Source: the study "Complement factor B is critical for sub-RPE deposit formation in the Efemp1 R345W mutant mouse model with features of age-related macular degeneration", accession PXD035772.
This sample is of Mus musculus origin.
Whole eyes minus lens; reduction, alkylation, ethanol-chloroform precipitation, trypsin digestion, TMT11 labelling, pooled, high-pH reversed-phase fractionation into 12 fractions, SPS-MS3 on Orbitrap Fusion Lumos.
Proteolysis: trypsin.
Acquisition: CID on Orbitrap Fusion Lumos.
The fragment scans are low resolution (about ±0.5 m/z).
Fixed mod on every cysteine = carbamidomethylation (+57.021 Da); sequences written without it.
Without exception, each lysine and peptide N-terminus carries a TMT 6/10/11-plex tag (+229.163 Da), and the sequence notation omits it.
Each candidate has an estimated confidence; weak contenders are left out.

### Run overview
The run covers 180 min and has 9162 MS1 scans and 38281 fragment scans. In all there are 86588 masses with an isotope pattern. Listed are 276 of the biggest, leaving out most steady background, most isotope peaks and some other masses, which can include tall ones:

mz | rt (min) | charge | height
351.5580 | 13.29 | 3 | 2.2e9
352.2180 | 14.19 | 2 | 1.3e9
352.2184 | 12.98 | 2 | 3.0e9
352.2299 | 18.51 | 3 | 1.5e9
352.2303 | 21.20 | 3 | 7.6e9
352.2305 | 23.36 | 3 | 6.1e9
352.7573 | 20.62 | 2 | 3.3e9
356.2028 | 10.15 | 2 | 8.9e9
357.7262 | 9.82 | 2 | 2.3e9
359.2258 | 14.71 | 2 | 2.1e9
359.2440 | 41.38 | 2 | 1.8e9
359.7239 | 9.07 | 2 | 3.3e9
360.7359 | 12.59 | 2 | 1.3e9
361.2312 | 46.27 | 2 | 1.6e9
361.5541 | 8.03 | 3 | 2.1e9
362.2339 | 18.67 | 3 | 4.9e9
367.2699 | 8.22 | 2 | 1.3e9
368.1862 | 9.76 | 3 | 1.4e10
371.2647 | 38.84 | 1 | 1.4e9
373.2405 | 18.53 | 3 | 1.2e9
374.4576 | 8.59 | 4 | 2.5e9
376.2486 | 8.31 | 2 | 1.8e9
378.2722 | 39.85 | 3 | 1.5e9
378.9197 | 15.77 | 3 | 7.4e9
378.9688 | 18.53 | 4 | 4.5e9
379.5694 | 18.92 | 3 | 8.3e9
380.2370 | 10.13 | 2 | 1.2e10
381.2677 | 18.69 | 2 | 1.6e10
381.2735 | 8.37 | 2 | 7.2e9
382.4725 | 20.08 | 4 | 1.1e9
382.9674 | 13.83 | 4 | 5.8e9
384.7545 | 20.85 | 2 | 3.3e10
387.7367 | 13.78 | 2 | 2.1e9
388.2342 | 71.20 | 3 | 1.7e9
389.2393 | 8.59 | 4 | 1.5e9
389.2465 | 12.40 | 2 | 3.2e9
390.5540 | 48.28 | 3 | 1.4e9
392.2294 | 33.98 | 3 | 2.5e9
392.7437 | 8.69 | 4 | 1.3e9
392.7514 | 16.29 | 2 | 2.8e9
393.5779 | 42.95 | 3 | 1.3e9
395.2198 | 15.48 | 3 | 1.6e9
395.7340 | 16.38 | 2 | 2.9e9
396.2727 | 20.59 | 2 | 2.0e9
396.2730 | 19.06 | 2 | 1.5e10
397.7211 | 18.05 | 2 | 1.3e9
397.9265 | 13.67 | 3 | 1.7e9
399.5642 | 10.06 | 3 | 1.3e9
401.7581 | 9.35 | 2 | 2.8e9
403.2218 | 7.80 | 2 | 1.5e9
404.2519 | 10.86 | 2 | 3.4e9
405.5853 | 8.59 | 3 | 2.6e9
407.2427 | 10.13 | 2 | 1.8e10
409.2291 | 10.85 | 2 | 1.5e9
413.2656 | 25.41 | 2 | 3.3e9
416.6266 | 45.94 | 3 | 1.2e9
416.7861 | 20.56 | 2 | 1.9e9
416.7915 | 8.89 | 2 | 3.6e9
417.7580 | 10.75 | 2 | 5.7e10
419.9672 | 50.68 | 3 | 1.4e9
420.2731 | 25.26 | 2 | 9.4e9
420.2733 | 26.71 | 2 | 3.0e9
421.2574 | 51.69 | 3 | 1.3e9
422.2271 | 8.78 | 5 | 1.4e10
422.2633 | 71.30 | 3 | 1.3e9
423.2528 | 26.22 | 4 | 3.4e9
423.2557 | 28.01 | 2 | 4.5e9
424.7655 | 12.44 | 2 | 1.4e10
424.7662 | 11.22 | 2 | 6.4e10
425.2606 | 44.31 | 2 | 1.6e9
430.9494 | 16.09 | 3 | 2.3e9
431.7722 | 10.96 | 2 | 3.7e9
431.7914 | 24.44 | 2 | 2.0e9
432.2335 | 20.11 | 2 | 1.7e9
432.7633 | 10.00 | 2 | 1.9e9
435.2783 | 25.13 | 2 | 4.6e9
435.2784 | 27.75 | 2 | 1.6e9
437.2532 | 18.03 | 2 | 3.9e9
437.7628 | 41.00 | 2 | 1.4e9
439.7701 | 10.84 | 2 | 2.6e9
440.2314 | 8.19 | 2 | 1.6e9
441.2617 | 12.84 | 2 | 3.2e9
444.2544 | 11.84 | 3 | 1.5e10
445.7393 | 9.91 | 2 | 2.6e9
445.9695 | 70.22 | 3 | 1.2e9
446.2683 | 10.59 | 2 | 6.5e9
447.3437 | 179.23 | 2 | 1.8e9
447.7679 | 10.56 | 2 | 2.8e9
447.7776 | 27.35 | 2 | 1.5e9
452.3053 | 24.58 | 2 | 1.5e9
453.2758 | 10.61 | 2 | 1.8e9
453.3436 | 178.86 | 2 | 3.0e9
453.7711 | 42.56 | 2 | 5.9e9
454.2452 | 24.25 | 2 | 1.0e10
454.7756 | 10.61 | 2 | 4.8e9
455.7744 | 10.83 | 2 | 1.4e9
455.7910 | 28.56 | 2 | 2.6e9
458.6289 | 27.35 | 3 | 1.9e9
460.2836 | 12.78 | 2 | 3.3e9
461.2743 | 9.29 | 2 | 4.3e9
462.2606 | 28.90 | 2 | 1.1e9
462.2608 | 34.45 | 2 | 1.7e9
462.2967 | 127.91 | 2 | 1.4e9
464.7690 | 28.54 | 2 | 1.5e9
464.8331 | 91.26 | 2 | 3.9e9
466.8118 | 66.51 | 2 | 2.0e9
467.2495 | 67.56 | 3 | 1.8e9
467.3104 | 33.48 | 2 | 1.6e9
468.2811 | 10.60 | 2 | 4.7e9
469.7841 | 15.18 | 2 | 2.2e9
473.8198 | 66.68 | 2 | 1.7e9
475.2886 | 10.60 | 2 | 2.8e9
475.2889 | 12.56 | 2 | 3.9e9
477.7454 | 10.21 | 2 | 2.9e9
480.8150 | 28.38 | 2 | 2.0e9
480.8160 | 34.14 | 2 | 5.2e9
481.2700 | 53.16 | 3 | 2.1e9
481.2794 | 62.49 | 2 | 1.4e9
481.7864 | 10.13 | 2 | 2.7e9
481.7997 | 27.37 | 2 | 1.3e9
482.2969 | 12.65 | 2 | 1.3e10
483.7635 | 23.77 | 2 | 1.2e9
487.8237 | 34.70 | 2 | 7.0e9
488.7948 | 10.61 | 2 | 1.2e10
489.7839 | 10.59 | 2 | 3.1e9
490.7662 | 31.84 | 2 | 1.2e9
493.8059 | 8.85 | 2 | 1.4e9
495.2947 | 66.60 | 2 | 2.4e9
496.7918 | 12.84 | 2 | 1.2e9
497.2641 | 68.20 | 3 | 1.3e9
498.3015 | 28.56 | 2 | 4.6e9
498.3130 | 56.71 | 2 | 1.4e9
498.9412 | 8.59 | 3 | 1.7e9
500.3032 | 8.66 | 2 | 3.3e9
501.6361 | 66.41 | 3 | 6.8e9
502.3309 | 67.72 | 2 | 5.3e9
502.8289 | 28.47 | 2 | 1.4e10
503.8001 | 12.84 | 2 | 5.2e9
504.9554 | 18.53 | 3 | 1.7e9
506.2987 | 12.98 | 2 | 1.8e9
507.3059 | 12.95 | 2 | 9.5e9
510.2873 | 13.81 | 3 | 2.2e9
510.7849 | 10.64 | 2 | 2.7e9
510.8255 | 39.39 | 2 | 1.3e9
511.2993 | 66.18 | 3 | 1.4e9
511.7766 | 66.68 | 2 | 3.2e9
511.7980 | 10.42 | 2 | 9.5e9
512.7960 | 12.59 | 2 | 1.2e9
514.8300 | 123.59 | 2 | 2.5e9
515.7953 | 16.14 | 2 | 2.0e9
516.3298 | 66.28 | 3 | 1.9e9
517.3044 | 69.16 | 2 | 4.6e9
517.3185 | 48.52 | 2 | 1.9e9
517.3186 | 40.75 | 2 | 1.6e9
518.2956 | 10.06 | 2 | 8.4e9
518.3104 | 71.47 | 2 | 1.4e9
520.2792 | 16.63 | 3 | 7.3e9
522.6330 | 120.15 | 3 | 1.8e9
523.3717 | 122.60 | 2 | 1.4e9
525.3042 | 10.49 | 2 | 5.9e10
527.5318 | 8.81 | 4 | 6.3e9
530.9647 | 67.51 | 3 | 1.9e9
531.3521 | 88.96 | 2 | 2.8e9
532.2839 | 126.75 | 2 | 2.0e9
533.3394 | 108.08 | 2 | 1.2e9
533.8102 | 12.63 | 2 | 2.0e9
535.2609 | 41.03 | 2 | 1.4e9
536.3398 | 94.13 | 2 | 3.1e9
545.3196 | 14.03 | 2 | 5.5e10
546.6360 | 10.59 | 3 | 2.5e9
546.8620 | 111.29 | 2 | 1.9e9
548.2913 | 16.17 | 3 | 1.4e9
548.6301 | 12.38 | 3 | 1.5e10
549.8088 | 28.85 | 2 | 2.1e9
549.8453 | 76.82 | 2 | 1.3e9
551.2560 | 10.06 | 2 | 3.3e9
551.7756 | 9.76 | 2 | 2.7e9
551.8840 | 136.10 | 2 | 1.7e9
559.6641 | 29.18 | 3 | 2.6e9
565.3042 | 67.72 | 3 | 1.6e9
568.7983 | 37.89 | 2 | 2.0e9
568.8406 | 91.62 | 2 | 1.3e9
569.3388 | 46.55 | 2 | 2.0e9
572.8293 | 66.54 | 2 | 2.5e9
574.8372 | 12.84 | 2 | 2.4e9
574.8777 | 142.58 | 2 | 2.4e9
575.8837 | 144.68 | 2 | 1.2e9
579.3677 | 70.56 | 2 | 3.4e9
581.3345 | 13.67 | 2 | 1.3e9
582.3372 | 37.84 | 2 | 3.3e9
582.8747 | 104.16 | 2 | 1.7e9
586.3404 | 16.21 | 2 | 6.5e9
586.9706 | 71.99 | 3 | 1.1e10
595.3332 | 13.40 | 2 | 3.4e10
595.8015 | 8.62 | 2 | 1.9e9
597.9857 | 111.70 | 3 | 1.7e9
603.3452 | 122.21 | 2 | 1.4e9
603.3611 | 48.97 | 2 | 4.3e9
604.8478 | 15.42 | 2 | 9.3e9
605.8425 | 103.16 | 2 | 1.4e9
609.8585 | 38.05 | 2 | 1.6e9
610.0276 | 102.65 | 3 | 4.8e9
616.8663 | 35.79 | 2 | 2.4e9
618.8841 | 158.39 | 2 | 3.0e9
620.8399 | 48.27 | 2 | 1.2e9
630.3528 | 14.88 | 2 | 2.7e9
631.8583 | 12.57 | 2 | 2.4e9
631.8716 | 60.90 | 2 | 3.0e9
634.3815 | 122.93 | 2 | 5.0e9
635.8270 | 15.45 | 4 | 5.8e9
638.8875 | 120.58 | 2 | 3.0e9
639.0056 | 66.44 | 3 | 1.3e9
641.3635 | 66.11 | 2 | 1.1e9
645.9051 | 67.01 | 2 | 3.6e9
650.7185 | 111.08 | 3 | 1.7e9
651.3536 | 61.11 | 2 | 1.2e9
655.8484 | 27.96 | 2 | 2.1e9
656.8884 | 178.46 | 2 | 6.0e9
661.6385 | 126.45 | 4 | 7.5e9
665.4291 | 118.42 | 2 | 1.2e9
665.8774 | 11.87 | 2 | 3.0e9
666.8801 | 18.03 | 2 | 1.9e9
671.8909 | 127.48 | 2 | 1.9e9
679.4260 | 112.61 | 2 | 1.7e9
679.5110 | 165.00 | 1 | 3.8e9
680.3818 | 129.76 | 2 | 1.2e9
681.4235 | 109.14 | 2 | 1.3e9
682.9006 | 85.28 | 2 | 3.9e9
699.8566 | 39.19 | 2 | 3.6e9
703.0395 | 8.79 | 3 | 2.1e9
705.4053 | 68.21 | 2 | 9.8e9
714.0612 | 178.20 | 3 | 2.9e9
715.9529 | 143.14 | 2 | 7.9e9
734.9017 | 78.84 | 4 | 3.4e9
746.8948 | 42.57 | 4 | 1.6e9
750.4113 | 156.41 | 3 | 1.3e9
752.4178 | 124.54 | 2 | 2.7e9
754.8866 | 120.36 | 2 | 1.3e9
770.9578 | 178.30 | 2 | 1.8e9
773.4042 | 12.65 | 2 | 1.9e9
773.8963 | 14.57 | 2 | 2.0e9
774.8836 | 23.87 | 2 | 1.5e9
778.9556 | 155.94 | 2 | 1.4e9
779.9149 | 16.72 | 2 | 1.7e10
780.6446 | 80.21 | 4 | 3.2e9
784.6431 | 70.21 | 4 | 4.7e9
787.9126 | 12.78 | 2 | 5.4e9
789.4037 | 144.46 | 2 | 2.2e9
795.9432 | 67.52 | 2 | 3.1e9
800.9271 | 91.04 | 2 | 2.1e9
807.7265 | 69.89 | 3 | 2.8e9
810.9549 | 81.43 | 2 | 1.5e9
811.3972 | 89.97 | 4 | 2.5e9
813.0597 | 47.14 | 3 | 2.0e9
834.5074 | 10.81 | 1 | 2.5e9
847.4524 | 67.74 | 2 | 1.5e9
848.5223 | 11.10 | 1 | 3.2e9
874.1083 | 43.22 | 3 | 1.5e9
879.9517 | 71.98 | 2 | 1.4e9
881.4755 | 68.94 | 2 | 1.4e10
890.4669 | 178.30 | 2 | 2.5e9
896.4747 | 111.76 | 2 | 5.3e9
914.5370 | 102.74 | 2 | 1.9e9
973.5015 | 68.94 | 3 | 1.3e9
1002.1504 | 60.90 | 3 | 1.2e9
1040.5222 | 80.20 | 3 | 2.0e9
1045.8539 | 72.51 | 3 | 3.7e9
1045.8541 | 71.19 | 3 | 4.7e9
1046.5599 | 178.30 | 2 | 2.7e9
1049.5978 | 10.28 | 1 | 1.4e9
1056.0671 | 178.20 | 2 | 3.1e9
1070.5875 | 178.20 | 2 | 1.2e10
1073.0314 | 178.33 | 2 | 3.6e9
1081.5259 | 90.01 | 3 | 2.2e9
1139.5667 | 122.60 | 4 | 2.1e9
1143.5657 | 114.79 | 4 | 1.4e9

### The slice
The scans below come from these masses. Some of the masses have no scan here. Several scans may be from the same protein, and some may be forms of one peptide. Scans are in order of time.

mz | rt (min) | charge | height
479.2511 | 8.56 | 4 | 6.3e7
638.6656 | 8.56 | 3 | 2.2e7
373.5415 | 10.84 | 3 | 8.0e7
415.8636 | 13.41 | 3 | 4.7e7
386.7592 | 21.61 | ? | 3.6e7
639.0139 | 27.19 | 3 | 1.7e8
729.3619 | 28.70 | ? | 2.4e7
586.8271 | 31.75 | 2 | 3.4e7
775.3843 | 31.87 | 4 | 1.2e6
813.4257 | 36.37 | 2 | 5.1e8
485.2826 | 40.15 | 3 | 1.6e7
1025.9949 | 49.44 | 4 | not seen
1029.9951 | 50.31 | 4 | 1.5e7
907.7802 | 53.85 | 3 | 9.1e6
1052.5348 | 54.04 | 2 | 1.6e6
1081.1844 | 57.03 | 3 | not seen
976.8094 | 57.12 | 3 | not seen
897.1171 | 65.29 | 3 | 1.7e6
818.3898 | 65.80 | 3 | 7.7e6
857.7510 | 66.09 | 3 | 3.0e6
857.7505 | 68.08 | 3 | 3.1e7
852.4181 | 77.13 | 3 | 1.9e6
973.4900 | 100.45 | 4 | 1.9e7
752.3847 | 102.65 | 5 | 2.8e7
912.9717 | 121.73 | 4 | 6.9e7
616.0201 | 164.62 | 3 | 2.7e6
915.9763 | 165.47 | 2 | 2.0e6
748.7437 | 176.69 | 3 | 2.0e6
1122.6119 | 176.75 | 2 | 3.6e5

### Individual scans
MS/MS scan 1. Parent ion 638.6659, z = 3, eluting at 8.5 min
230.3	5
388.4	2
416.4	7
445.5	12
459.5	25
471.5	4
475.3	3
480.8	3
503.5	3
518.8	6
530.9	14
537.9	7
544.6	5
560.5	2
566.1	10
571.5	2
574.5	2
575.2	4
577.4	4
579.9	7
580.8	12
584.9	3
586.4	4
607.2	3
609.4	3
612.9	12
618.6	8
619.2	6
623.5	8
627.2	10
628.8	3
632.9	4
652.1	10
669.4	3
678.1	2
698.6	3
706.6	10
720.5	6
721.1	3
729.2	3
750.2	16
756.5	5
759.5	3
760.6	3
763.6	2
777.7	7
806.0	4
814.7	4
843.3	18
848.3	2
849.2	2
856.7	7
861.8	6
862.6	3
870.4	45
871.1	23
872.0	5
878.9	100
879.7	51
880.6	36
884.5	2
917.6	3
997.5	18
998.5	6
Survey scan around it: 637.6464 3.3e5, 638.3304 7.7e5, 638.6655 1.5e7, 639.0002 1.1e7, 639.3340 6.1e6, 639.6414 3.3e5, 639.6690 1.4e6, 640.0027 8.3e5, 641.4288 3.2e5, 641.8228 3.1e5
Assignment: GESGKP(ox)GASGHNGER, probability 0.90
Peaks accounted for:
m/z 756.5: y7+
m/z 884.5: y9+
m/z 997.5: y10+
m/z 706.6: y12++
m/z 750.2: y13++
m/z 416.4: b2+
m/z 917.6: b5+
m/z 459.5: b5++
m/z 579.9: b8++
m/z 623.5: b9++
m/z 652.1: b10++
m/z 720.5: b11++
m/z 870.4: b14++
m/z 580.8: b14+++
m/z 998.5: y10+ 13C

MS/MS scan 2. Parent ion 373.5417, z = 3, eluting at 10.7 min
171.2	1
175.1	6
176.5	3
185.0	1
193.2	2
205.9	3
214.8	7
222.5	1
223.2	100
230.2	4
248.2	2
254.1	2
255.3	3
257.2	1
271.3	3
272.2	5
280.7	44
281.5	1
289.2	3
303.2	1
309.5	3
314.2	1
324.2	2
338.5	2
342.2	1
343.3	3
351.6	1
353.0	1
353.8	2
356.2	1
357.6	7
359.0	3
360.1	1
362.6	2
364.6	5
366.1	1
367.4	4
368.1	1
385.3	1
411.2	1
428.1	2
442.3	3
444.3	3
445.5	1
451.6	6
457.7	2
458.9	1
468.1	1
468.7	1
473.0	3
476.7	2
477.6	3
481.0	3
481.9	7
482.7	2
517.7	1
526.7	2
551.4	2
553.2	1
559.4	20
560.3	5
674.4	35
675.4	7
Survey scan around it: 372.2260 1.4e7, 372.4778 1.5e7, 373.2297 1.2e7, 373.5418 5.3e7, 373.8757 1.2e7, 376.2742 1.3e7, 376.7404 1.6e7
Assignment: ITDDNRR, probability 0.98
Peaks accounted for:
m/z 175.1: y1+
m/z 223.2: y3++
m/z 280.7: y4++
m/z 343.3: b1+
m/z 444.3: b2+
m/z 559.4: b3+
m/z 674.4: b4+
m/z 445.5: b2+ 13C

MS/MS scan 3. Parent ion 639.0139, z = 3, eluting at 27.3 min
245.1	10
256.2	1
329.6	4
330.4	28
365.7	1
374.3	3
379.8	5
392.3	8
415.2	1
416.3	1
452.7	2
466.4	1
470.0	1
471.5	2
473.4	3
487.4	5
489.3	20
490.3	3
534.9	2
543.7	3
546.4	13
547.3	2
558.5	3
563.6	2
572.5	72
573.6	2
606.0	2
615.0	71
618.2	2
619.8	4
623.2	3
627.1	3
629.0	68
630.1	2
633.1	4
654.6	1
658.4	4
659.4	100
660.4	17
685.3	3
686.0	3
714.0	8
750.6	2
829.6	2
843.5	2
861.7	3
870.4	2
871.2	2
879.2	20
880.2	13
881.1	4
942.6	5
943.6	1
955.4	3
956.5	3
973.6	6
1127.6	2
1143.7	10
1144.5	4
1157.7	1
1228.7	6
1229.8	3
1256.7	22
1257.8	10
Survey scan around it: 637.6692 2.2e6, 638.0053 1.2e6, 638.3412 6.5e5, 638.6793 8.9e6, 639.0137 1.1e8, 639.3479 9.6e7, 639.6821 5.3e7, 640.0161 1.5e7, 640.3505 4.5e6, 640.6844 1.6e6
Assignment: GERGEAGSP(ox)GIP(ox)GP(ox)K, probability 0.70
Peaks accounted for:
m/z 489.3: y2+
m/z 245.1: y2++
m/z 546.4: y3+
m/z 659.4: y4+
m/z 330.4: y4++
m/z 942.6: y7+
m/z 1157.7: y10+
m/z 750.6: y13++
m/z 379.8: b5++
m/z 973.6: b8+
m/z 487.4: b8++
m/z 1143.7: b10+
m/z 1256.7: b11+
m/z 629.0: b11++
m/z 685.3: b12++
m/z 714.0: b13++
m/z 471.5: y2-H2O+
m/z 956.5: b8-NH3+
m/z 572.5: b3+ or b10++
m/z 490.3: y2+ 13C
m/z 547.3: y3+ 13C
m/z 660.4: y4+ 13C
m/z 943.6: y7+ 13C
m/z 1144.5: b10+ 13C
m/z 1257.8: b11+ 13C

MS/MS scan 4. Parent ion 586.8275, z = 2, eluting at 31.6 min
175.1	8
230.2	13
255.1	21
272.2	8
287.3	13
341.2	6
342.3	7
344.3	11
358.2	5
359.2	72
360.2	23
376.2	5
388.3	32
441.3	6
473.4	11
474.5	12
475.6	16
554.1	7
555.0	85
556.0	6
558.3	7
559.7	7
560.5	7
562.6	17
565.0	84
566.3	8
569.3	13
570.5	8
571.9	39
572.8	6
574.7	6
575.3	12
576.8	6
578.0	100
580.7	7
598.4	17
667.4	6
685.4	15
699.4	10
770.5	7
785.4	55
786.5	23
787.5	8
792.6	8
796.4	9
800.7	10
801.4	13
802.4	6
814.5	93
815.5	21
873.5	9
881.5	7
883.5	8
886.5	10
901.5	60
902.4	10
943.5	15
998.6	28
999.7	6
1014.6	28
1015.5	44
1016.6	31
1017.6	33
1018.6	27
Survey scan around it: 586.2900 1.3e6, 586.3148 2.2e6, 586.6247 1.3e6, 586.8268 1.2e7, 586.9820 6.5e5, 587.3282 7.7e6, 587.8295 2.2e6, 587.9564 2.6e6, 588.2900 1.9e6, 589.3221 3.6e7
Assignment: GTPISESPR, probability 0.99
Peaks accounted for:
m/z 175.1: y1+
m/z 272.2: y2+
m/z 359.2: y3+
m/z 575.3: y5+
m/z 785.4: y7+
m/z 886.5: y8+
m/z 287.3: b1+
m/z 388.3: b2+
m/z 598.4: b4+
m/z 685.4: b5+
m/z 814.5: b6+
m/z 901.5: b7+
m/z 998.6: b8+
m/z 255.1: y2-NH3+
m/z 341.2: y3-H2O+
m/z 342.3: y3-NH3+
m/z 558.3: y5-NH3+
m/z 667.4: b5-H2O+
m/z 796.4: b6-H2O+
m/z 883.5: b7-H2O+
m/z 873.5: a7+
m/z 578.0: parent-H2O++
m/z 786.5: y7+ 13C
m/z 815.5: b6+ 13C
m/z 902.4: b7+ 13C
m/z 999.7: b8+ 13C

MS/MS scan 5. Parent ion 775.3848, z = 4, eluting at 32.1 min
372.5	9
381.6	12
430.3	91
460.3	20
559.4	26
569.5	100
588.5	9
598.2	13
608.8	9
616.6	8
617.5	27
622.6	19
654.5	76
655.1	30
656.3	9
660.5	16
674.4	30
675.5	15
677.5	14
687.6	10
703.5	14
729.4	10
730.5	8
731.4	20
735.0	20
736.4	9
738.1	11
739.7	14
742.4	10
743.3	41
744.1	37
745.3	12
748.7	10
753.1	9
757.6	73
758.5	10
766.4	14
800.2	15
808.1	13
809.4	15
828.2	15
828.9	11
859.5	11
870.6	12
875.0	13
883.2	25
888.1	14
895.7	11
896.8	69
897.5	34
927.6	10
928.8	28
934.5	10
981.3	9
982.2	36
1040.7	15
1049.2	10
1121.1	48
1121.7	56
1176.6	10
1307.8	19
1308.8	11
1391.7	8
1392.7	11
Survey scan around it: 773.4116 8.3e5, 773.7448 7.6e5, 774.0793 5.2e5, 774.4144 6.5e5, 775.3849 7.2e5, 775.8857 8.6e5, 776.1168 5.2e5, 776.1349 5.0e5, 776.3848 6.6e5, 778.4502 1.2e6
Assignment: GDRGENGSP(ox)GAP(ox)GAP(ox)GHP(ox)GPP(ox)GPVGPSGK, probability 0.65
Peaks accounted for:
m/z 617.5: y4+
m/z 674.4: y5+
m/z 870.6: y7+
m/z 927.6: y8+
m/z 1040.7: y9+
m/z 569.5: y10++
m/z 1307.8: y12+
m/z 654.5: y12++
m/z 808.1: y15++
m/z 928.8: y18++
m/z 1049.2: y21++
m/z 1121.1: y23++
m/z 622.6: b11++
m/z 743.3: b14++
m/z 896.8: b17++
m/z 809.4: b24+++
m/z 1176.6: y11-H2O+
m/z 897.5: b7-H2O+
m/z 828.2: b16++ or b25+++
m/z 675.5: y5+ 13C
m/z 1308.8: y12+ 13C

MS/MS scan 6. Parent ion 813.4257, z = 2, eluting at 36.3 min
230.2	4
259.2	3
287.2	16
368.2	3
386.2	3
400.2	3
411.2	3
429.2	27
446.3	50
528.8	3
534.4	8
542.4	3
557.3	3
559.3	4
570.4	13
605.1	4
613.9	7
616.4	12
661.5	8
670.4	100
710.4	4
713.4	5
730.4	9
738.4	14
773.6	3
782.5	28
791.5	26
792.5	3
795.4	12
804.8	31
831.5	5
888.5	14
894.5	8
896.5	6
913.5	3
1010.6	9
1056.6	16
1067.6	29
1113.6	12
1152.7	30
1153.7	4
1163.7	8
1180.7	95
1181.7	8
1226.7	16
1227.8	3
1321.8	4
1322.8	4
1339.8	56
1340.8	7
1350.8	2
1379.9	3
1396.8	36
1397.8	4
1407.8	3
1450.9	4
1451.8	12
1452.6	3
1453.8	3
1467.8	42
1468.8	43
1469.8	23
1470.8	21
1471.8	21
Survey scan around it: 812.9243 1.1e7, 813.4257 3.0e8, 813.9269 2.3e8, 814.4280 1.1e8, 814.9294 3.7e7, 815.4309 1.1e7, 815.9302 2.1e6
Assignment: GP(ox)P(ox)GPAGTNGIP(ox)GTR, probability 0.75
Peaks accounted for:
m/z 446.3: y4+
m/z 559.3: y5+
m/z 616.4: y6+
m/z 730.4: y7+
m/z 831.5: y8+
m/z 888.5: y9+
m/z 1056.6: y11+
m/z 528.8: y11++
m/z 1113.6: y12+
m/z 557.3: y12++
m/z 1226.7: y13+
m/z 613.9: y13++
m/z 1339.8: y14+
m/z 670.4: y14++
m/z 287.2: b1+
m/z 400.2: b2+
m/z 570.4: b4+
m/z 738.4: b6+
m/z 795.4: b7+
m/z 896.5: b8+
m/z 1010.6: b9+
m/z 1067.6: b10+
m/z 1180.7: b11+
m/z 1350.8: b13+
m/z 1451.8: b14+
m/z 429.2: y4-NH3+
m/z 713.4: y7-NH3+
m/z 1321.8: y14-H2O+
m/z 661.5: y14-H2O++
m/z 1163.7: b11-NH3+
m/z 710.4: a6+
m/z 1152.7: a11+
m/z 804.8: parent-H2O++
m/z 1181.7: b11+ 13C
m/z 1227.8: y13+ 13C
m/z 1340.8: y14+ 13C
m/z 1452.6: b14+ 13C

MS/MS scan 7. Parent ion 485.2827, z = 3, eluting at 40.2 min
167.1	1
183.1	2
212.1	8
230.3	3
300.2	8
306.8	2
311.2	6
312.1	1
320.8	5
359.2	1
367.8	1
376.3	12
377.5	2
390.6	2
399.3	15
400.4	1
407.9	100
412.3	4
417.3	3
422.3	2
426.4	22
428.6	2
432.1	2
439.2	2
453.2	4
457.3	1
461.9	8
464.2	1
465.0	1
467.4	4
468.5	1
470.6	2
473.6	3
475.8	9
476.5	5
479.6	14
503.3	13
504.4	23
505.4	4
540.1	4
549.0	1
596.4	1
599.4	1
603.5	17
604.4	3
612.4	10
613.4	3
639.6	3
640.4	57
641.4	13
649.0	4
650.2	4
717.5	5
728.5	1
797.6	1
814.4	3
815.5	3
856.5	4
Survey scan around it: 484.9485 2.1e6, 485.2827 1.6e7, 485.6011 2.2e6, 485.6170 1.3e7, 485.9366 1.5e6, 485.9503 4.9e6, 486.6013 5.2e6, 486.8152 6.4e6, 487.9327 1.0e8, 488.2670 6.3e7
Assignment: MAAHPNVQK, probability 0.99
Peaks accounted for:
m/z 376.3: y1+
m/z 504.4: y2+
m/z 603.5: y3+
m/z 717.5: y4+
m/z 814.4: y5+
m/z 407.9: y5++
m/z 503.3: b3+
m/z 640.4: b4+
m/z 320.8: b4++
m/z 426.4: b6++
m/z 475.8: b7++
m/z 540.1: b8++
m/z 612.4: a4+
m/z 479.6: parent-H2O+++
m/z 377.5: y1+ 13C
m/z 505.4: y2+ 13C
m/z 604.4: y3+ 13C
m/z 641.4: b4+ 13C

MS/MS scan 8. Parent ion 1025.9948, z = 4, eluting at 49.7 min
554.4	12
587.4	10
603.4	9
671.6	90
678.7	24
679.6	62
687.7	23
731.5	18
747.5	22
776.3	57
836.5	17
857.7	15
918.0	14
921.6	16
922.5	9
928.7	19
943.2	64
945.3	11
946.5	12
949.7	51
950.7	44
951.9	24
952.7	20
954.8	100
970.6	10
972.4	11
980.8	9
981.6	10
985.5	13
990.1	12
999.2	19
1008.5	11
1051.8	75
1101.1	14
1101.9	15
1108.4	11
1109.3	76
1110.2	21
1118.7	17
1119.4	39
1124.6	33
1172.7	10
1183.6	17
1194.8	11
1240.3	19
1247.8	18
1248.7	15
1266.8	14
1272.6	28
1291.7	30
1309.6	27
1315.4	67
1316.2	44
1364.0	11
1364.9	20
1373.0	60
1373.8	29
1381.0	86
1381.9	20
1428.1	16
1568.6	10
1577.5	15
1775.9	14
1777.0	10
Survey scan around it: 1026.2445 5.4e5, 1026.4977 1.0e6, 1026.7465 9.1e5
Assignment: GPP(ox)GPQGLP(ox)GQP(ox)GTAGEP(ox)GRDGNPGSDGQP(ox)GRDGSPGGK, probability 0.10; or GPP(ox)GPQGLP(ox)GQP(ox)GTAGEP(ox)GRDGNPGSDGQPGRDGSP(ox)GGK, probability 0.05; or GPP(ox)GPQGLP(ox)GQP(ox)GTAGEPGRDGNP(ox)GSDGQP(ox)GRDGSPGGK, probability 0.05; or GPP(ox)GPQGLP(ox)GQP(ox)GTAGEPGRDGNP(ox)GSDGQPGRDGSP(ox)GGK, probability 0.05
These differ only in where the modification sits.
Fragments explained for the leading candidate:
m/z 587.4: y4+
m/z 731.5: y6+
m/z 1172.7: y10+
m/z 679.6: y12++
m/z 857.7: y16++
m/z 943.2: y18++
m/z 776.3: y22+++
m/z 1428.1: y28++
m/z 1108.4: y33+++
m/z 1183.6: y35+++
m/z 1272.6: y38+++
m/z 554.4: b4+
m/z 836.5: b7+
m/z 949.7: b8+
m/z 1119.4: b10+
m/z 1775.9: b17+
m/z 1109.3: b21++
m/z 1194.8: b23++
m/z 1315.4: b26++
m/z 1373.0: b27++
m/z 1124.6: b33+++
m/z 985.5: y8-NH3+
m/z 1051.8: b20++ or y31+++
m/z 1247.8: b11+ or y24-H2O++
m/z 1777.0: b17+ 13C

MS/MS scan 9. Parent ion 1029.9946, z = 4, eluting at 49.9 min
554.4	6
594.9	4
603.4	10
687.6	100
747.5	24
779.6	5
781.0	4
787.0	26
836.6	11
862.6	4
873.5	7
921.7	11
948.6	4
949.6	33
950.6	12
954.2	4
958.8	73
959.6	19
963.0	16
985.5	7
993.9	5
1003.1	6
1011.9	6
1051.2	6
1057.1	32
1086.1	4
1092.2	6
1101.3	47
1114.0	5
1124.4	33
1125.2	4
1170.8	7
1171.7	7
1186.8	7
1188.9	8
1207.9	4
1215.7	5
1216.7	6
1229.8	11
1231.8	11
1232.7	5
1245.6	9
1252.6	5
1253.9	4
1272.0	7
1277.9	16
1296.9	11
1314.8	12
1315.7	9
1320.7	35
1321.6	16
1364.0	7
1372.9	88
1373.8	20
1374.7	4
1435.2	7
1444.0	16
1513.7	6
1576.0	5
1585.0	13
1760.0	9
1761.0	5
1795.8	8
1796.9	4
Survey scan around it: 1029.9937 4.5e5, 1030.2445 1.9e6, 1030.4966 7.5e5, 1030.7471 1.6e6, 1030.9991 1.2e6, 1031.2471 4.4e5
Assignment: GPP(ox)GPQGLPGQP(ox)GTAGEP(ox)GRDGNP(ox)GSDGQP(ox)GRDGSP(ox)GGK, probability 0.30
Peaks accounted for:
m/z 603.4: y4+
m/z 747.5: y6+
m/z 862.6: y7+
m/z 594.9: y10++
m/z 1373.8: y12+
m/z 687.6: y12++
m/z 873.5: y16++
m/z 787.0: y22+++
m/z 1444.0: y28++
m/z 963.0: y28+++
m/z 1585.0: y31++
m/z 1057.1: y31+++
m/z 1245.6: y37+++
m/z 1277.9: y38+++
m/z 554.4: b4+
m/z 779.6: b6+
m/z 836.6: b7+
m/z 949.6: b8+
m/z 1231.8: b11+
m/z 1760.0: b17+
m/z 1101.3: b21++
m/z 1186.8: b23++
m/z 1372.9: b27++
m/z 1124.4: b33+++
m/z 1092.2: b21-H2O++
m/z 921.7: a8+ or y17-H2O++
m/z 1188.9: y35+++ or y10+
m/z 950.6: b8+ 13C
m/z 1232.7: b11+ 13C
m/z 1374.7: y12+ 13C
m/z 1761.0: b17+ 13C

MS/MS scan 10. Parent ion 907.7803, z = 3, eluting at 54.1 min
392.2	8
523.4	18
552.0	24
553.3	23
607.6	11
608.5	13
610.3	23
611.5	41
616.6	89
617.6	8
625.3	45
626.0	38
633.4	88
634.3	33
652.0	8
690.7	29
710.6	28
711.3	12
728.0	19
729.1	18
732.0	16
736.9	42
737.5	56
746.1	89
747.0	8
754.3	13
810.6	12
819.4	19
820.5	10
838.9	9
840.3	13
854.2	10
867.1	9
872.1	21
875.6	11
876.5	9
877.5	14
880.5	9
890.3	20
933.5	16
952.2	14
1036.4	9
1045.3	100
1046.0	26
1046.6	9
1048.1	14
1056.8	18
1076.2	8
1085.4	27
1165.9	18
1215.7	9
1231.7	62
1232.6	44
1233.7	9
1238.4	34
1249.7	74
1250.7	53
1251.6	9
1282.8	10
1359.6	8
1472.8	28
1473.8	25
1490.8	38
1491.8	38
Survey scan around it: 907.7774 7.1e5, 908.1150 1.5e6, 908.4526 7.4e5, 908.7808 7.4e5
Assignment: unassigned

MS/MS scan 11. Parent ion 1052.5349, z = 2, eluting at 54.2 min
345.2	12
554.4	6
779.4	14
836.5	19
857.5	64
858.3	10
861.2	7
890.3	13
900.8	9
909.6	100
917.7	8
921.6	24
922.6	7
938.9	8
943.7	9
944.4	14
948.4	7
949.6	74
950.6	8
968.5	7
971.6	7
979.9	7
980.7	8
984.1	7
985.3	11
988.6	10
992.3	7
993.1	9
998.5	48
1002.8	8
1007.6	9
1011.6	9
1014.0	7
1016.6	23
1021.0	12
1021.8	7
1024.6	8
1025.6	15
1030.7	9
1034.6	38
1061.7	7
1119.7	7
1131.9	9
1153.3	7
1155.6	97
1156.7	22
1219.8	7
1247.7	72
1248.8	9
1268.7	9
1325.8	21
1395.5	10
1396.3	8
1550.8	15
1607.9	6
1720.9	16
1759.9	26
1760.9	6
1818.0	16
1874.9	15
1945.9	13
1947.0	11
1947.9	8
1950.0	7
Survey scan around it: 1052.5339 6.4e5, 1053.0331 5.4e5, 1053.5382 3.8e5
Assignment: GPP(ox)GPQGLP(ox)GQPGTAGEP(ox)GR, probability 0.75
Peaks accounted for:
m/z 345.2: y3+
m/z 857.5: y9+
m/z 1155.6: y12+
m/z 1268.7: y13+
m/z 1325.8: y14+
m/z 1550.8: y16+
m/z 1607.9: y17+
m/z 1720.9: y18+
m/z 861.2: y18++
m/z 1818.0: y19+
m/z 909.6: y19++
m/z 554.4: b4+
m/z 779.4: b6+
m/z 836.5: b7+
m/z 949.6: b8+
m/z 1119.7: b10+
m/z 1247.7: b11+
m/z 1759.9: b17+
m/z 968.5: y10-NH3+
m/z 1024.6: y11-H2O+
m/z 1025.6: y11-NH3+
m/z 921.6: a8+
m/z 1034.6: a9+
m/z 1219.8: a11+
m/z 858.3: y9+ 13C
m/z 950.6: b8+ 13C
m/z 1156.7: y12+ 13C
m/z 1248.8: b11+ 13C
m/z 1760.9: b17+ 13C

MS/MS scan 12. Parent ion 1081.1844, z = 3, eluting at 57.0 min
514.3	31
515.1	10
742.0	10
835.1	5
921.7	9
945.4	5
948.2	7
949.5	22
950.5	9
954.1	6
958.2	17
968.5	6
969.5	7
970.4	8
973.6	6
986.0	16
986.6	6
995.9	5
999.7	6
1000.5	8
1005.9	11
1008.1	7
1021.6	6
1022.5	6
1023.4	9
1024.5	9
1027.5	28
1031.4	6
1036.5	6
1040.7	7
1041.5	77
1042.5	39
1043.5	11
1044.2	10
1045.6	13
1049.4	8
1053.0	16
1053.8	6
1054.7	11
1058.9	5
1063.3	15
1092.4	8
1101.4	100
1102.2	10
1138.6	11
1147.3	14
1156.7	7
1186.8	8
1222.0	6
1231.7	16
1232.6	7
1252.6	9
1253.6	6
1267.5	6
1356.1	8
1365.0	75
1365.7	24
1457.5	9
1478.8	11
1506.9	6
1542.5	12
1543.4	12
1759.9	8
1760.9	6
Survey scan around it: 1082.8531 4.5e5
Assignment: GPP(ox)GPQGLPGQP(ox)GTAGEP(ox)GRDGNPGSDGQPGR, probability 0.30
Peaks accounted for:
m/z 514.3: y5+
m/z 1041.5: y11+
m/z 1156.7: y12+
m/z 742.0: y15++
m/z 835.1: y17++
m/z 1005.9: y21++
m/z 1147.3: y24++
m/z 986.0: y31+++
m/z 1231.7: b11+
m/z 1759.9: b17+
m/z 1101.4: b21++
m/z 1186.8: b23++
m/z 1365.0: b27++
m/z 1457.5: b29++
m/z 1024.5: y11-NH3+
m/z 949.5: b8+ or y20++
m/z 515.1: y5+ 13C
m/z 1042.5: y11+ 13C
m/z 1232.6: b11+ 13C
m/z 1760.9: b17+ 13C

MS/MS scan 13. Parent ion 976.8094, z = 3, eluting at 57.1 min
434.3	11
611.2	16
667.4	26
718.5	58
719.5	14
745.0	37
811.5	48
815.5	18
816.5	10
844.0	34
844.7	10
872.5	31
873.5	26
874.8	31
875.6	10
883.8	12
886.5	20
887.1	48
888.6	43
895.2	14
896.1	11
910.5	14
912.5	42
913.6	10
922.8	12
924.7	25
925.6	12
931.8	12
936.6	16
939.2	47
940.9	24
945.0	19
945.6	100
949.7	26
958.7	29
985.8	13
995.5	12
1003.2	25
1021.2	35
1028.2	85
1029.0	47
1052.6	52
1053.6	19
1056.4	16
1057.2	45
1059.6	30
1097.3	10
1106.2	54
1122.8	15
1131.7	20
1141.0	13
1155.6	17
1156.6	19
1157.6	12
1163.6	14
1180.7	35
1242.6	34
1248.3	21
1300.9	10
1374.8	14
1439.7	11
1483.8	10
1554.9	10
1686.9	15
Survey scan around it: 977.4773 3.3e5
Assignment: GFP(ox)GNP(ox)GPP(ox)GSP(ox)GAAGHQGAIGSP(ox)GPAGPR, probability 0.45; or GFP(ox)GNPGP(ox)P(ox)GSP(ox)GAAGHQGAIGSP(ox)GPAGPR, probability 0.20
These differ only in where the modification sits.
Fragments explained for the leading candidate:
m/z 667.4: y7+
m/z 811.5: y9+
m/z 924.7: y10+
m/z 1052.6: y12+
m/z 1180.7: y13+
m/z 1374.8: y15+
m/z 1686.9: y19+
m/z 844.0: y19++
m/z 611.2: y21+++
m/z 1021.2: y23++
m/z 1106.2: y25++
m/z 1248.3: y28++
m/z 434.3: b2+
m/z 718.5: b5+
m/z 888.6: b7+
m/z 1155.6: b10+
m/z 1242.6: b11+
m/z 1483.8: b14+
m/z 1554.9: b15+
m/z 874.8: b17++
m/z 939.2: b18++
m/z 1003.2: b20++
m/z 1059.6: b21++
m/z 1131.7: b23++
m/z 1300.9: b27++
m/z 1097.3: y25-H2O++
m/z 958.7: b19-H2O++
m/z 1122.8: b23-H2O++
m/z 719.5: b5+ 13C
m/z 925.6: y10+ 13C
m/z 1053.6: y12+ 13C

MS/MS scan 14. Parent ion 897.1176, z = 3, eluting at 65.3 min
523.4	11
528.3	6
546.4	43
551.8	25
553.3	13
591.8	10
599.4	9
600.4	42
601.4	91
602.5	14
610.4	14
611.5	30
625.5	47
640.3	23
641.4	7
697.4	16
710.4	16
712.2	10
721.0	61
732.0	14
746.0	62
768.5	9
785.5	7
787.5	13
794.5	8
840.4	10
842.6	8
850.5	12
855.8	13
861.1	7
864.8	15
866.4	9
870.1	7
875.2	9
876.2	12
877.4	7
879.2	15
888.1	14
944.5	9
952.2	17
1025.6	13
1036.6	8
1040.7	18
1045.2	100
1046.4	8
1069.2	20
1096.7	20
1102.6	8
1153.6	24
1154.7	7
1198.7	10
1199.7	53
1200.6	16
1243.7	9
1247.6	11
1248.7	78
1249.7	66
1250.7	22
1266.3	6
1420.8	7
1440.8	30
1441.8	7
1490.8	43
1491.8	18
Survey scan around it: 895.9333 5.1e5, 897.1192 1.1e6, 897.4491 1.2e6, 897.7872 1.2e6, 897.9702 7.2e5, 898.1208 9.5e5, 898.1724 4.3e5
Assignment: no reliable match

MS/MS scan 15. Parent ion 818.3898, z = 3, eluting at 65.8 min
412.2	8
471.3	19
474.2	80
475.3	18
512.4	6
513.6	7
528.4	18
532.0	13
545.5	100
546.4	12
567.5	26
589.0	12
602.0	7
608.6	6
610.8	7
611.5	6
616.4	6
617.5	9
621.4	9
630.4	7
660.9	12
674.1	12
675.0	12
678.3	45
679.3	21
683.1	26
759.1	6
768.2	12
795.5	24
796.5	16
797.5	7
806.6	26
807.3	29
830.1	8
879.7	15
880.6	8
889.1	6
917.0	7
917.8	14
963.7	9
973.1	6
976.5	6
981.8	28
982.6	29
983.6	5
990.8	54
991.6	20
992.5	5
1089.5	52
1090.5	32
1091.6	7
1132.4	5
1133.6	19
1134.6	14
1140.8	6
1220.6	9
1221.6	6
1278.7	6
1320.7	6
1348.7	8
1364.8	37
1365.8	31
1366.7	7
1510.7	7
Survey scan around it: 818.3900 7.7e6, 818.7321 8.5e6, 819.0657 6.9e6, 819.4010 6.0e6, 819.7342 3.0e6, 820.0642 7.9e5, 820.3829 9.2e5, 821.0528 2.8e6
Assignment: GP(ox)AGPP(ox)GPP(ox)GASGSP(ox)GLQGM(ox)P(ox)GER, probability 0.60
Peaks accounted for:
m/z 474.2: y4+
m/z 621.4: y5+
m/z 678.3: y6+
m/z 976.5: y9+
m/z 1089.5: y10+
m/z 545.5: y10++
m/z 589.0: y11++
m/z 617.5: y12++
m/z 1320.7: y13+
m/z 660.9: y13++
m/z 830.1: y17++
m/z 963.7: y20++
m/z 471.3: b3+
m/z 528.4: b4+
m/z 795.5: b7+
m/z 532.0: b10++
m/z 1133.6: b11+
m/z 567.5: b11++
m/z 1220.6: b12+
m/z 610.8: b12++
m/z 1364.8: b14+
m/z 683.1: b14++
m/z 768.2: b16++
m/z 917.0: b19++
m/z 990.8: b20++
m/z 602.0: b12-H2O++
m/z 630.4: b13-H2O++
m/z 674.1: b14-H2O++
m/z 759.1: b16-H2O++
m/z 879.7: b18-H2O++
m/z 475.3: y4+ 13C
m/z 679.3: y6+ 13C
m/z 1090.5: y10+ 13C
m/z 1134.6: b11+ 13C
m/z 1221.6: b12+ 13C
m/z 1365.8: b14+ 13C

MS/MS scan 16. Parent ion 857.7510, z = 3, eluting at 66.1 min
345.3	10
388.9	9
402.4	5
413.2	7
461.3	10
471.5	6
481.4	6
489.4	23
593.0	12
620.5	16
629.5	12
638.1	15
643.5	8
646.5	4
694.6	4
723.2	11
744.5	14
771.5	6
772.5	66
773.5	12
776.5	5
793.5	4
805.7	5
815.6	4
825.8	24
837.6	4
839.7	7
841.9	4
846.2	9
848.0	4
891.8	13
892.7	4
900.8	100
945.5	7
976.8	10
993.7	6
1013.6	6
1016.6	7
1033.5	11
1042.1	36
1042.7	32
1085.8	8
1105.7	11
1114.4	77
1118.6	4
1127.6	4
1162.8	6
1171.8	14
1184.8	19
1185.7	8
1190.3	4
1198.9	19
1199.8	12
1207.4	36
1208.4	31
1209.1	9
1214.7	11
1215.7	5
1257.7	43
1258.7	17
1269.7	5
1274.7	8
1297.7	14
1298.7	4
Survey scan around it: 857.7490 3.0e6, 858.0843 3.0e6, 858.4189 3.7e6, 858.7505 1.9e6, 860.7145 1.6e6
Assignment: DGSPGEP(ox)GANGLP(ox)GAAGERGPSGFR, probability 0.70
Peaks accounted for:
m/z 620.5: y6+
m/z 776.5: y7+
m/z 388.9: y7++
m/z 1274.7: y13+
m/z 638.1: y13++
m/z 694.6: y14++
m/z 723.2: y15++
m/z 815.6: y17++
m/z 900.8: y19++
m/z 993.7: y21++
m/z 1042.1: y22++
m/z 1085.8: y23++
m/z 1114.4: y24++
m/z 345.3: b1+
m/z 402.4: b2+
m/z 489.4: b3+
m/z 643.5: b5+
m/z 772.5: b6+
m/z 1013.6: b9+
m/z 1127.6: b10+
m/z 1184.8: b11+
m/z 593.0: b11++
m/z 1297.7: b12+
m/z 805.7: b16++
m/z 976.8: b19++
m/z 945.5: y9-NH3+
m/z 1016.6: y10-NH3+
m/z 471.5: b3-H2O+
m/z 1190.3: b24-H2O++
m/z 461.3: a3+
m/z 744.5: a6+
m/z 1033.5: y10+ or y22-H2O++
m/z 773.5: b6+ 13C
m/z 1185.7: b11+ 13C
m/z 1298.7: b12+ 13C

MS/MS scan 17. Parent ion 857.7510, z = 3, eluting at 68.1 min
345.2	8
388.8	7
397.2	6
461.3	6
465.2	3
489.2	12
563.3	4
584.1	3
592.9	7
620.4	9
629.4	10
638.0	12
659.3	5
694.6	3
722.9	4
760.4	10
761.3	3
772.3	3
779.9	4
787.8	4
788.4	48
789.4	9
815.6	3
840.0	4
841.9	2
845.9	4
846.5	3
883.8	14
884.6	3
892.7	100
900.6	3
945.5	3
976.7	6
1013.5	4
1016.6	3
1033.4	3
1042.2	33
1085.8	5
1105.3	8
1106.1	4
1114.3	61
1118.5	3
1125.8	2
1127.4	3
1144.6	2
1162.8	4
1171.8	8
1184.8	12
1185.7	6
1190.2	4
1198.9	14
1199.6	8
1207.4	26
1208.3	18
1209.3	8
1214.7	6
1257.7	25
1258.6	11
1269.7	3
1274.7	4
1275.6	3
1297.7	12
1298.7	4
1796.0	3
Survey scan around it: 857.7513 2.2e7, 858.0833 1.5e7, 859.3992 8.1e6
Assignment: DGSP(ox)GEPGANGLP(ox)GAAGERGPSGFR, probability 0.75
Peaks accounted for:
m/z 563.3: y5+
m/z 620.4: y6+
m/z 388.8: y7++
m/z 1274.7: y13+
m/z 638.0: y13++
m/z 694.6: y14++
m/z 722.9: y15++
m/z 779.9: y16++
m/z 815.6: y17++
m/z 892.7: y19++
m/z 1042.2: y22++
m/z 1085.8: y23++
m/z 1114.3: y24++
m/z 345.2: b1+
m/z 489.2: b3+
m/z 659.3: b5+
m/z 788.4: b6+
m/z 1013.5: b9+
m/z 1127.4: b10+
m/z 1184.8: b11+
m/z 1297.7: b12+
m/z 1796.0: b18+
m/z 1125.8: b23++
m/z 1198.9: b24++
m/z 945.5: y9-NH3+
m/z 1016.6: y10-NH3+
m/z 1144.6: y12-NH3+
m/z 1257.7: y13-NH3+
m/z 1105.3: y24-H2O++
m/z 1190.2: b24-H2O++
m/z 461.3: a3+
m/z 760.4: a6+
m/z 883.8: y19-H2O++ or y19-NH3++
m/z 789.4: b6+ 13C
m/z 1185.7: b11+ 13C
m/z 1258.6: y13-NH3+ 13C
m/z 1275.6: y13+ 13C
m/z 1298.7: b12+ 13C

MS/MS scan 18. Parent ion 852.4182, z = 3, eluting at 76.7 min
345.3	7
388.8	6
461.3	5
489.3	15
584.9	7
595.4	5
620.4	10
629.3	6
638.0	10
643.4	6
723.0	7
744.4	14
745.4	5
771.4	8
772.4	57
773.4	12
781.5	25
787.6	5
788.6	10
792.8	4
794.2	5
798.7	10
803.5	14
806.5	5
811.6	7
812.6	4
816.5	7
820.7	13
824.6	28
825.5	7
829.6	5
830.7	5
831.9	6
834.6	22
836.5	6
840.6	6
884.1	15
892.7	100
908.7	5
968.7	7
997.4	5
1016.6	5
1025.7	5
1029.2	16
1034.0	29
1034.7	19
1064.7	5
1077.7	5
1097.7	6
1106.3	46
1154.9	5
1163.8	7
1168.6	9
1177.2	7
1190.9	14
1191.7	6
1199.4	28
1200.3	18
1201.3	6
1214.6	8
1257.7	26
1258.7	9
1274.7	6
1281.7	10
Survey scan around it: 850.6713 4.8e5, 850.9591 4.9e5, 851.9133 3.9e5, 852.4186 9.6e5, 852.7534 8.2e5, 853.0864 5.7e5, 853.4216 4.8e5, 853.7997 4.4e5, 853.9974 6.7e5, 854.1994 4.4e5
Assignment: DGSPGEPGANGLP(ox)GAAGERGPSGFR, probability 0.50
Peaks accounted for:
m/z 620.4: y6+
m/z 388.8: y7++
m/z 1274.7: y13+
m/z 638.0: y13++
m/z 723.0: y15++
m/z 892.7: y19++
m/z 1034.0: y22++
m/z 1077.7: y23++
m/z 1106.3: y24++
m/z 345.3: b1+
m/z 489.3: b3+
m/z 643.4: b5+
m/z 772.4: b6+
m/z 1168.6: b11+
m/z 1281.7: b12+
m/z 968.7: b19++
m/z 1190.9: b24++
m/z 1016.6: y10-NH3+
m/z 1257.7: y13-NH3+
m/z 788.6: b16-H2O++
m/z 461.3: a3+
m/z 744.4: a6+
m/z 773.4: b6+ 13C
m/z 1258.7: y13-NH3+ 13C

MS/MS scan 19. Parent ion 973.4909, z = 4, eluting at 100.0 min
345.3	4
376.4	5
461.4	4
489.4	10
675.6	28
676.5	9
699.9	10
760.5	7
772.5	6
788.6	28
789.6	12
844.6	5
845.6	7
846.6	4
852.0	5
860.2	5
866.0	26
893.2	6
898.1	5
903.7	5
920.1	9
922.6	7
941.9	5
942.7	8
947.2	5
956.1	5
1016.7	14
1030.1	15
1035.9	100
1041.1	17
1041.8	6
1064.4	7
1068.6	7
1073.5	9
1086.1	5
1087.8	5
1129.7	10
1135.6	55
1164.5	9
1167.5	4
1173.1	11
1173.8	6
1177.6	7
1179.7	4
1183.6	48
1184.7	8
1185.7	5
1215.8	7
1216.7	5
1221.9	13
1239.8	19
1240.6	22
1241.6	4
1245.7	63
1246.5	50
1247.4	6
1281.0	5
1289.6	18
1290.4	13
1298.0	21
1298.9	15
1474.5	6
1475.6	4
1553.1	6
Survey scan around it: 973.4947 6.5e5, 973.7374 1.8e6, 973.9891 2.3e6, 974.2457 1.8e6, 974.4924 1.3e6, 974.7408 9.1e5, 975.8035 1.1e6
Assignment: DGSPGEP(ox)GANGLP(ox)GAAGERGPSGFRGPAGPNGIP(ox)GEK, probability 0.20; or DGSP(ox)GEP(ox)GANGLPGAAGERGPSGFRGPAGPNGIP(ox)GEK, probability 0.15
These differ only in where the modification sits.
Fragments explained for the leading candidate:
m/z 376.4: y1+
m/z 675.6: y4+
m/z 788.6: y5+
m/z 845.6: y6+
m/z 699.9: y19+++
m/z 1298.0: y25++
m/z 345.3: b1+
m/z 489.4: b3+
m/z 772.5: b6+
m/z 1016.7: b31+++
m/z 461.4: a3+
m/z 676.5: y4+ 13C
m/z 789.6: y5+ 13C
m/z 846.6: y6+ 13C

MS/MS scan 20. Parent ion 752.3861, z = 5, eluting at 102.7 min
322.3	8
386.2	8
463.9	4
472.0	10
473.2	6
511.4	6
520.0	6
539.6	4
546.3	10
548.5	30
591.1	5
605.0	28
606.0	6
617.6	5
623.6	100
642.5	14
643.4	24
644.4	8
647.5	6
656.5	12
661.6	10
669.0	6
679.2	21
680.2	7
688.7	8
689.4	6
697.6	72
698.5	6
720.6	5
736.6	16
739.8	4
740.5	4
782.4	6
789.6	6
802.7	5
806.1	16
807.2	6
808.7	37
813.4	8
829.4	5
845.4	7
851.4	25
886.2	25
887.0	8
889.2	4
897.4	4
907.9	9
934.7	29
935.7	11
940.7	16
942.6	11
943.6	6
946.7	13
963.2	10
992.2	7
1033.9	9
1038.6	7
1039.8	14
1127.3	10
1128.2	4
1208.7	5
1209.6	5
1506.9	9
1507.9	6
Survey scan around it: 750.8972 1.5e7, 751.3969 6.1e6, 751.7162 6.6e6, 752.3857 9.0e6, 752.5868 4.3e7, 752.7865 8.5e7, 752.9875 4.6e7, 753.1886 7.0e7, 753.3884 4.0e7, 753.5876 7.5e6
Assignment: GDSGPP(ox)GPQGLQGIP(ox)GTGGPP(ox)GENGKP(ox)GEP(ox)GPK, probability 0.30
Peaks accounted for:
m/z 473.2: y2+
m/z 942.6: y7+
m/z 472.0: y7++
m/z 679.2: y9++
m/z 907.9: y24+++
m/z 546.3: b4+
m/z 813.4: b7+
m/z 1038.6: b9+
m/z 548.5: b10++
m/z 1208.7: b11+
m/z 605.0: b11++
m/z 697.6: b13++
m/z 1506.9: b14+
m/z 946.7: b19++
m/z 643.4: y4+ or b5+
m/z 943.6: y7+ 13C
m/z 1209.6: b11+ 13C
m/z 1507.9: b14+ 13C

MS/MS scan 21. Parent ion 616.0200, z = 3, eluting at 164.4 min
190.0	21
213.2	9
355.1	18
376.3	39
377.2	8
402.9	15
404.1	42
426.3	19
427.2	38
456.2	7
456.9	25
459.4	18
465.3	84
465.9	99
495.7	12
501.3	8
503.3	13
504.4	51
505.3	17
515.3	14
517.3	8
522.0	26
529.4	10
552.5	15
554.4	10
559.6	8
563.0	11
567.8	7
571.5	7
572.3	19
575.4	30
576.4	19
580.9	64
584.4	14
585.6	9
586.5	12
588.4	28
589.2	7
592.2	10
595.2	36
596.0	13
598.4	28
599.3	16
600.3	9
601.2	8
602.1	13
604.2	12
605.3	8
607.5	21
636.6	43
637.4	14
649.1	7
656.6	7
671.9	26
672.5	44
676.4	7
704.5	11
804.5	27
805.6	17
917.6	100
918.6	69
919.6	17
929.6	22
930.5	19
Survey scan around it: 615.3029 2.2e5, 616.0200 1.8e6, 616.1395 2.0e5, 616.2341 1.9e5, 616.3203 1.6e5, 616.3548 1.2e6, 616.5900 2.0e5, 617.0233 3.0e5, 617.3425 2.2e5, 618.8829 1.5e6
Assignment: IDAFQLPQEAQK, probability 0.99
Peaks accounted for:
m/z 376.3: y1+
m/z 504.4: y2+
m/z 575.4: y3+
m/z 704.5: y4+
m/z 929.6: y6+
m/z 465.3: y6++
m/z 522.0: y7++
m/z 529.4: b3+
m/z 676.4: b4+
m/z 804.5: b5+
m/z 917.6: b6+
m/z 459.4: b6++
m/z 636.6: b9++
m/z 671.9: b10++
m/z 456.2: y6-H2O++
m/z 563.0: b8-H2O++
m/z 501.3: a3+
m/z 377.2: y1+ 13C
m/z 505.3: y2+ 13C
m/z 805.6: b5+ 13C
m/z 918.6: b6+ 13C

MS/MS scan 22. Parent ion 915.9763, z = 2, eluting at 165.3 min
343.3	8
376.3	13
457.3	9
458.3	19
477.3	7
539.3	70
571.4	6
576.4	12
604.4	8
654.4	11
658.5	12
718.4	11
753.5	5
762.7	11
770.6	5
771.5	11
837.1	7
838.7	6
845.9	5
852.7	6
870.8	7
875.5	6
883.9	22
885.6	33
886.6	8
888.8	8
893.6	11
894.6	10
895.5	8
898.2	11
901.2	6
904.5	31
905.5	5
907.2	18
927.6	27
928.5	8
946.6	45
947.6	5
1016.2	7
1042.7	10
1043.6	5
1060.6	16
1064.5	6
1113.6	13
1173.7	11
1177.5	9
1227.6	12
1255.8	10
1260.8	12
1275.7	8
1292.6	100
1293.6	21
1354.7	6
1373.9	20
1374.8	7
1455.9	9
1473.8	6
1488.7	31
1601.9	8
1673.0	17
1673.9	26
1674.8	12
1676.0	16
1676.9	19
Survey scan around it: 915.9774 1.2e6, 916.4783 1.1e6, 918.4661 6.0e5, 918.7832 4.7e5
Assignment: LNFNADCLDYK, probability 0.99
Peaks accounted for:
m/z 376.3: y1+
m/z 539.3: y2+
m/z 654.4: y3+
m/z 927.6: y5+
m/z 1042.7: y6+
m/z 1113.6: y7+
m/z 1227.6: y8+
m/z 1488.7: y10+
m/z 343.3: b1+
m/z 457.3: b2+
m/z 604.4: b3+
m/z 718.4: b4+
m/z 904.5: b6+
m/z 1064.5: b7+
m/z 1177.5: b8+
m/z 1292.6: b9+
m/z 1455.9: b10+
m/z 771.5: b5-H2O+
m/z 1275.7: b9-NH3+
m/z 576.4: a3+
m/z 907.2: parent-H2O++
m/z 905.5: b6+ 13C
m/z 928.5: y5+ 13C
m/z 1043.6: y6+ 13C
m/z 1293.6: b9+ 13C

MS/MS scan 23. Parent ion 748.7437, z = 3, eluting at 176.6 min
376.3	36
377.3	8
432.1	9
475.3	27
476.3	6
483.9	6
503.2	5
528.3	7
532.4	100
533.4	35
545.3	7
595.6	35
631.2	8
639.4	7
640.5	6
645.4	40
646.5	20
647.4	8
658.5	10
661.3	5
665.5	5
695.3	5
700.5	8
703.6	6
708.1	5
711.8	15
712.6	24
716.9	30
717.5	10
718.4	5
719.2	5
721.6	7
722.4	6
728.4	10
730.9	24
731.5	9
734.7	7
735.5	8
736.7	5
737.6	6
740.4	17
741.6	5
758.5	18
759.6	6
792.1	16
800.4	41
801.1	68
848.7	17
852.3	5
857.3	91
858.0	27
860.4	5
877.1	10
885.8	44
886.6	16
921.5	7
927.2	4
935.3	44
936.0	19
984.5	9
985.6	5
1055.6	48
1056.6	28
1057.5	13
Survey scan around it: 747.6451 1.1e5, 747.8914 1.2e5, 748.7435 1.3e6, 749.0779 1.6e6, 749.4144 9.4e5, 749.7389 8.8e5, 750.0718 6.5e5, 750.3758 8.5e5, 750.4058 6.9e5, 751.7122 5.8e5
Assignment: VM(ox)YTPM(ox)APGNYLIGVK, probability 0.99
Peaks accounted for:
m/z 376.3: y1+
m/z 475.3: y2+
m/z 532.4: y3+
m/z 645.4: y4+
m/z 758.5: y5+
m/z 921.5: y6+
m/z 595.6: y9++
m/z 639.4: b3+
m/z 740.4: b4+
m/z 984.5: b6+
m/z 1055.6: b7+
m/z 800.4: b12++
m/z 857.3: b13++
m/z 885.8: b14++
m/z 935.3: b15++
m/z 722.4: b4-H2O+
m/z 377.3: y1+ 13C
m/z 533.4: y3+ 13C
m/z 646.5: y4+ 13C
m/z 759.6: y5+ 13C
m/z 985.6: b6+ 13C
m/z 1056.6: b7+ 13C

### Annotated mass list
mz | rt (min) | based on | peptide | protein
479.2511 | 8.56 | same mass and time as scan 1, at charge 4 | GESGKP(ox)GASGHNGER | Col3a1
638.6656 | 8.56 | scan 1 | GESGKP(ox)GASGHNGER | Col3a1
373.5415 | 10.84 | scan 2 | ITDDNRR | Flnb
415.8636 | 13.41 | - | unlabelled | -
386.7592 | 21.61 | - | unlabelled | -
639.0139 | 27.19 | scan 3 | GERGEAGSP(ox)GIP(ox)GP(ox)K (uncertain) | Col3a1, if the peptide is right
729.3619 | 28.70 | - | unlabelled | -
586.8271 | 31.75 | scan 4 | GTPISESPR | Utrn
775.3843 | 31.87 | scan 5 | GDRGENGSP(ox)GAP(ox)GAP(ox)GHP(ox)GPP(ox)GPVGPSGK (uncertain) | Col3a1, if the peptide is right
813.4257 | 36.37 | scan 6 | GP(ox)P(ox)GPAGTNGIP(ox)GTR (uncertain) | Col3a1, if the peptide is right
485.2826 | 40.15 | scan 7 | MAAHPNVQK | Utrn
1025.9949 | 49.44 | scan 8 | GPP(ox)GPQGLP(ox)GQP(ox)GTAGEP(ox)GRDGNPGSDGQP(ox)GRDGSPGGK (only a guess) | Col3a1, if the peptide is right
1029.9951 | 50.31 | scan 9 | GPP(ox)GPQGLPGQP(ox)GTAGEP(ox)GRDGNP(ox)GSDGQP(ox)GRDGSP(ox)GGK (only a guess) | Col3a1, if the peptide is right
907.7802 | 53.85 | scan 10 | unlabelled | -
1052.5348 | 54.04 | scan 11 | GPP(ox)GPQGLP(ox)GQPGTAGEP(ox)GR (uncertain) | Col3a1, if the peptide is right
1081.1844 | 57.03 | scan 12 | GPP(ox)GPQGLPGQP(ox)GTAGEP(ox)GRDGNPGSDGQPGR (only a guess) | Col3a1, if the peptide is right
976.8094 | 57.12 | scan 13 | GFP(ox)GNP(ox)GPP(ox)GSP(ox)GAAGHQGAIGSP(ox)GPAGPR (only a guess) | Col3a1, if the peptide is right
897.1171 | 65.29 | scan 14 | unlabelled | -
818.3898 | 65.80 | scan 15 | GP(ox)AGPP(ox)GPP(ox)GASGSP(ox)GLQGM(ox)P(ox)GER (uncertain) | Col3a1, if the peptide is right
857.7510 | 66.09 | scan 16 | DGSPGEP(ox)GANGLP(ox)GAAGERGPSGFR (uncertain) | Col3a1, if the peptide is right
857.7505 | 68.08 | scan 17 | DGSP(ox)GEPGANGLP(ox)GAAGERGPSGFR (uncertain) | Col3a1, if the peptide is right
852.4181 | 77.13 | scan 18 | DGSPGEPGANGLP(ox)GAAGERGPSGFR (uncertain) | Col3a1, if the peptide is right
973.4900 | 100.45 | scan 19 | DGSPGEP(ox)GANGLP(ox)GAAGERGPSGFRGPAGPNGIP(ox)GEK (only a guess) | Col3a1, if the peptide is right
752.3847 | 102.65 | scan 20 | GDSGPP(ox)GPQGLQGIP(ox)GTGGPP(ox)GENGKP(ox)GEP(ox)GPK (only a guess) | Col3a1, if the peptide is right
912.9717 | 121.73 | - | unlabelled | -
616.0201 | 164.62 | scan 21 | IDAFQLPQEAQK | Utrn
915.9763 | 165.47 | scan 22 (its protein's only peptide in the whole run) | LNFNADCLDYK | Otx2 (rests on one peptide)
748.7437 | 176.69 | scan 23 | VM(ox)YTPM(ox)APGNYLIGVK | Flnb
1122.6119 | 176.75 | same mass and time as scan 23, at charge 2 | VM(ox)YTPM(ox)APGNYLIGVK | Flnb

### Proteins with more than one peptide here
- Scans 2 and 23: 2 peptides of Filamin-B (Flnb, Q80X90). These scans cover residues 1908-1914 and 2440-2455 of its 2602 residues.
- Scans 4, 7 and 21: 3 peptides of Utrophin (Utrn, E9Q6R7). These scans cover residues 823-831, 1368-1379 and 2197-2205 of its 3430 residues.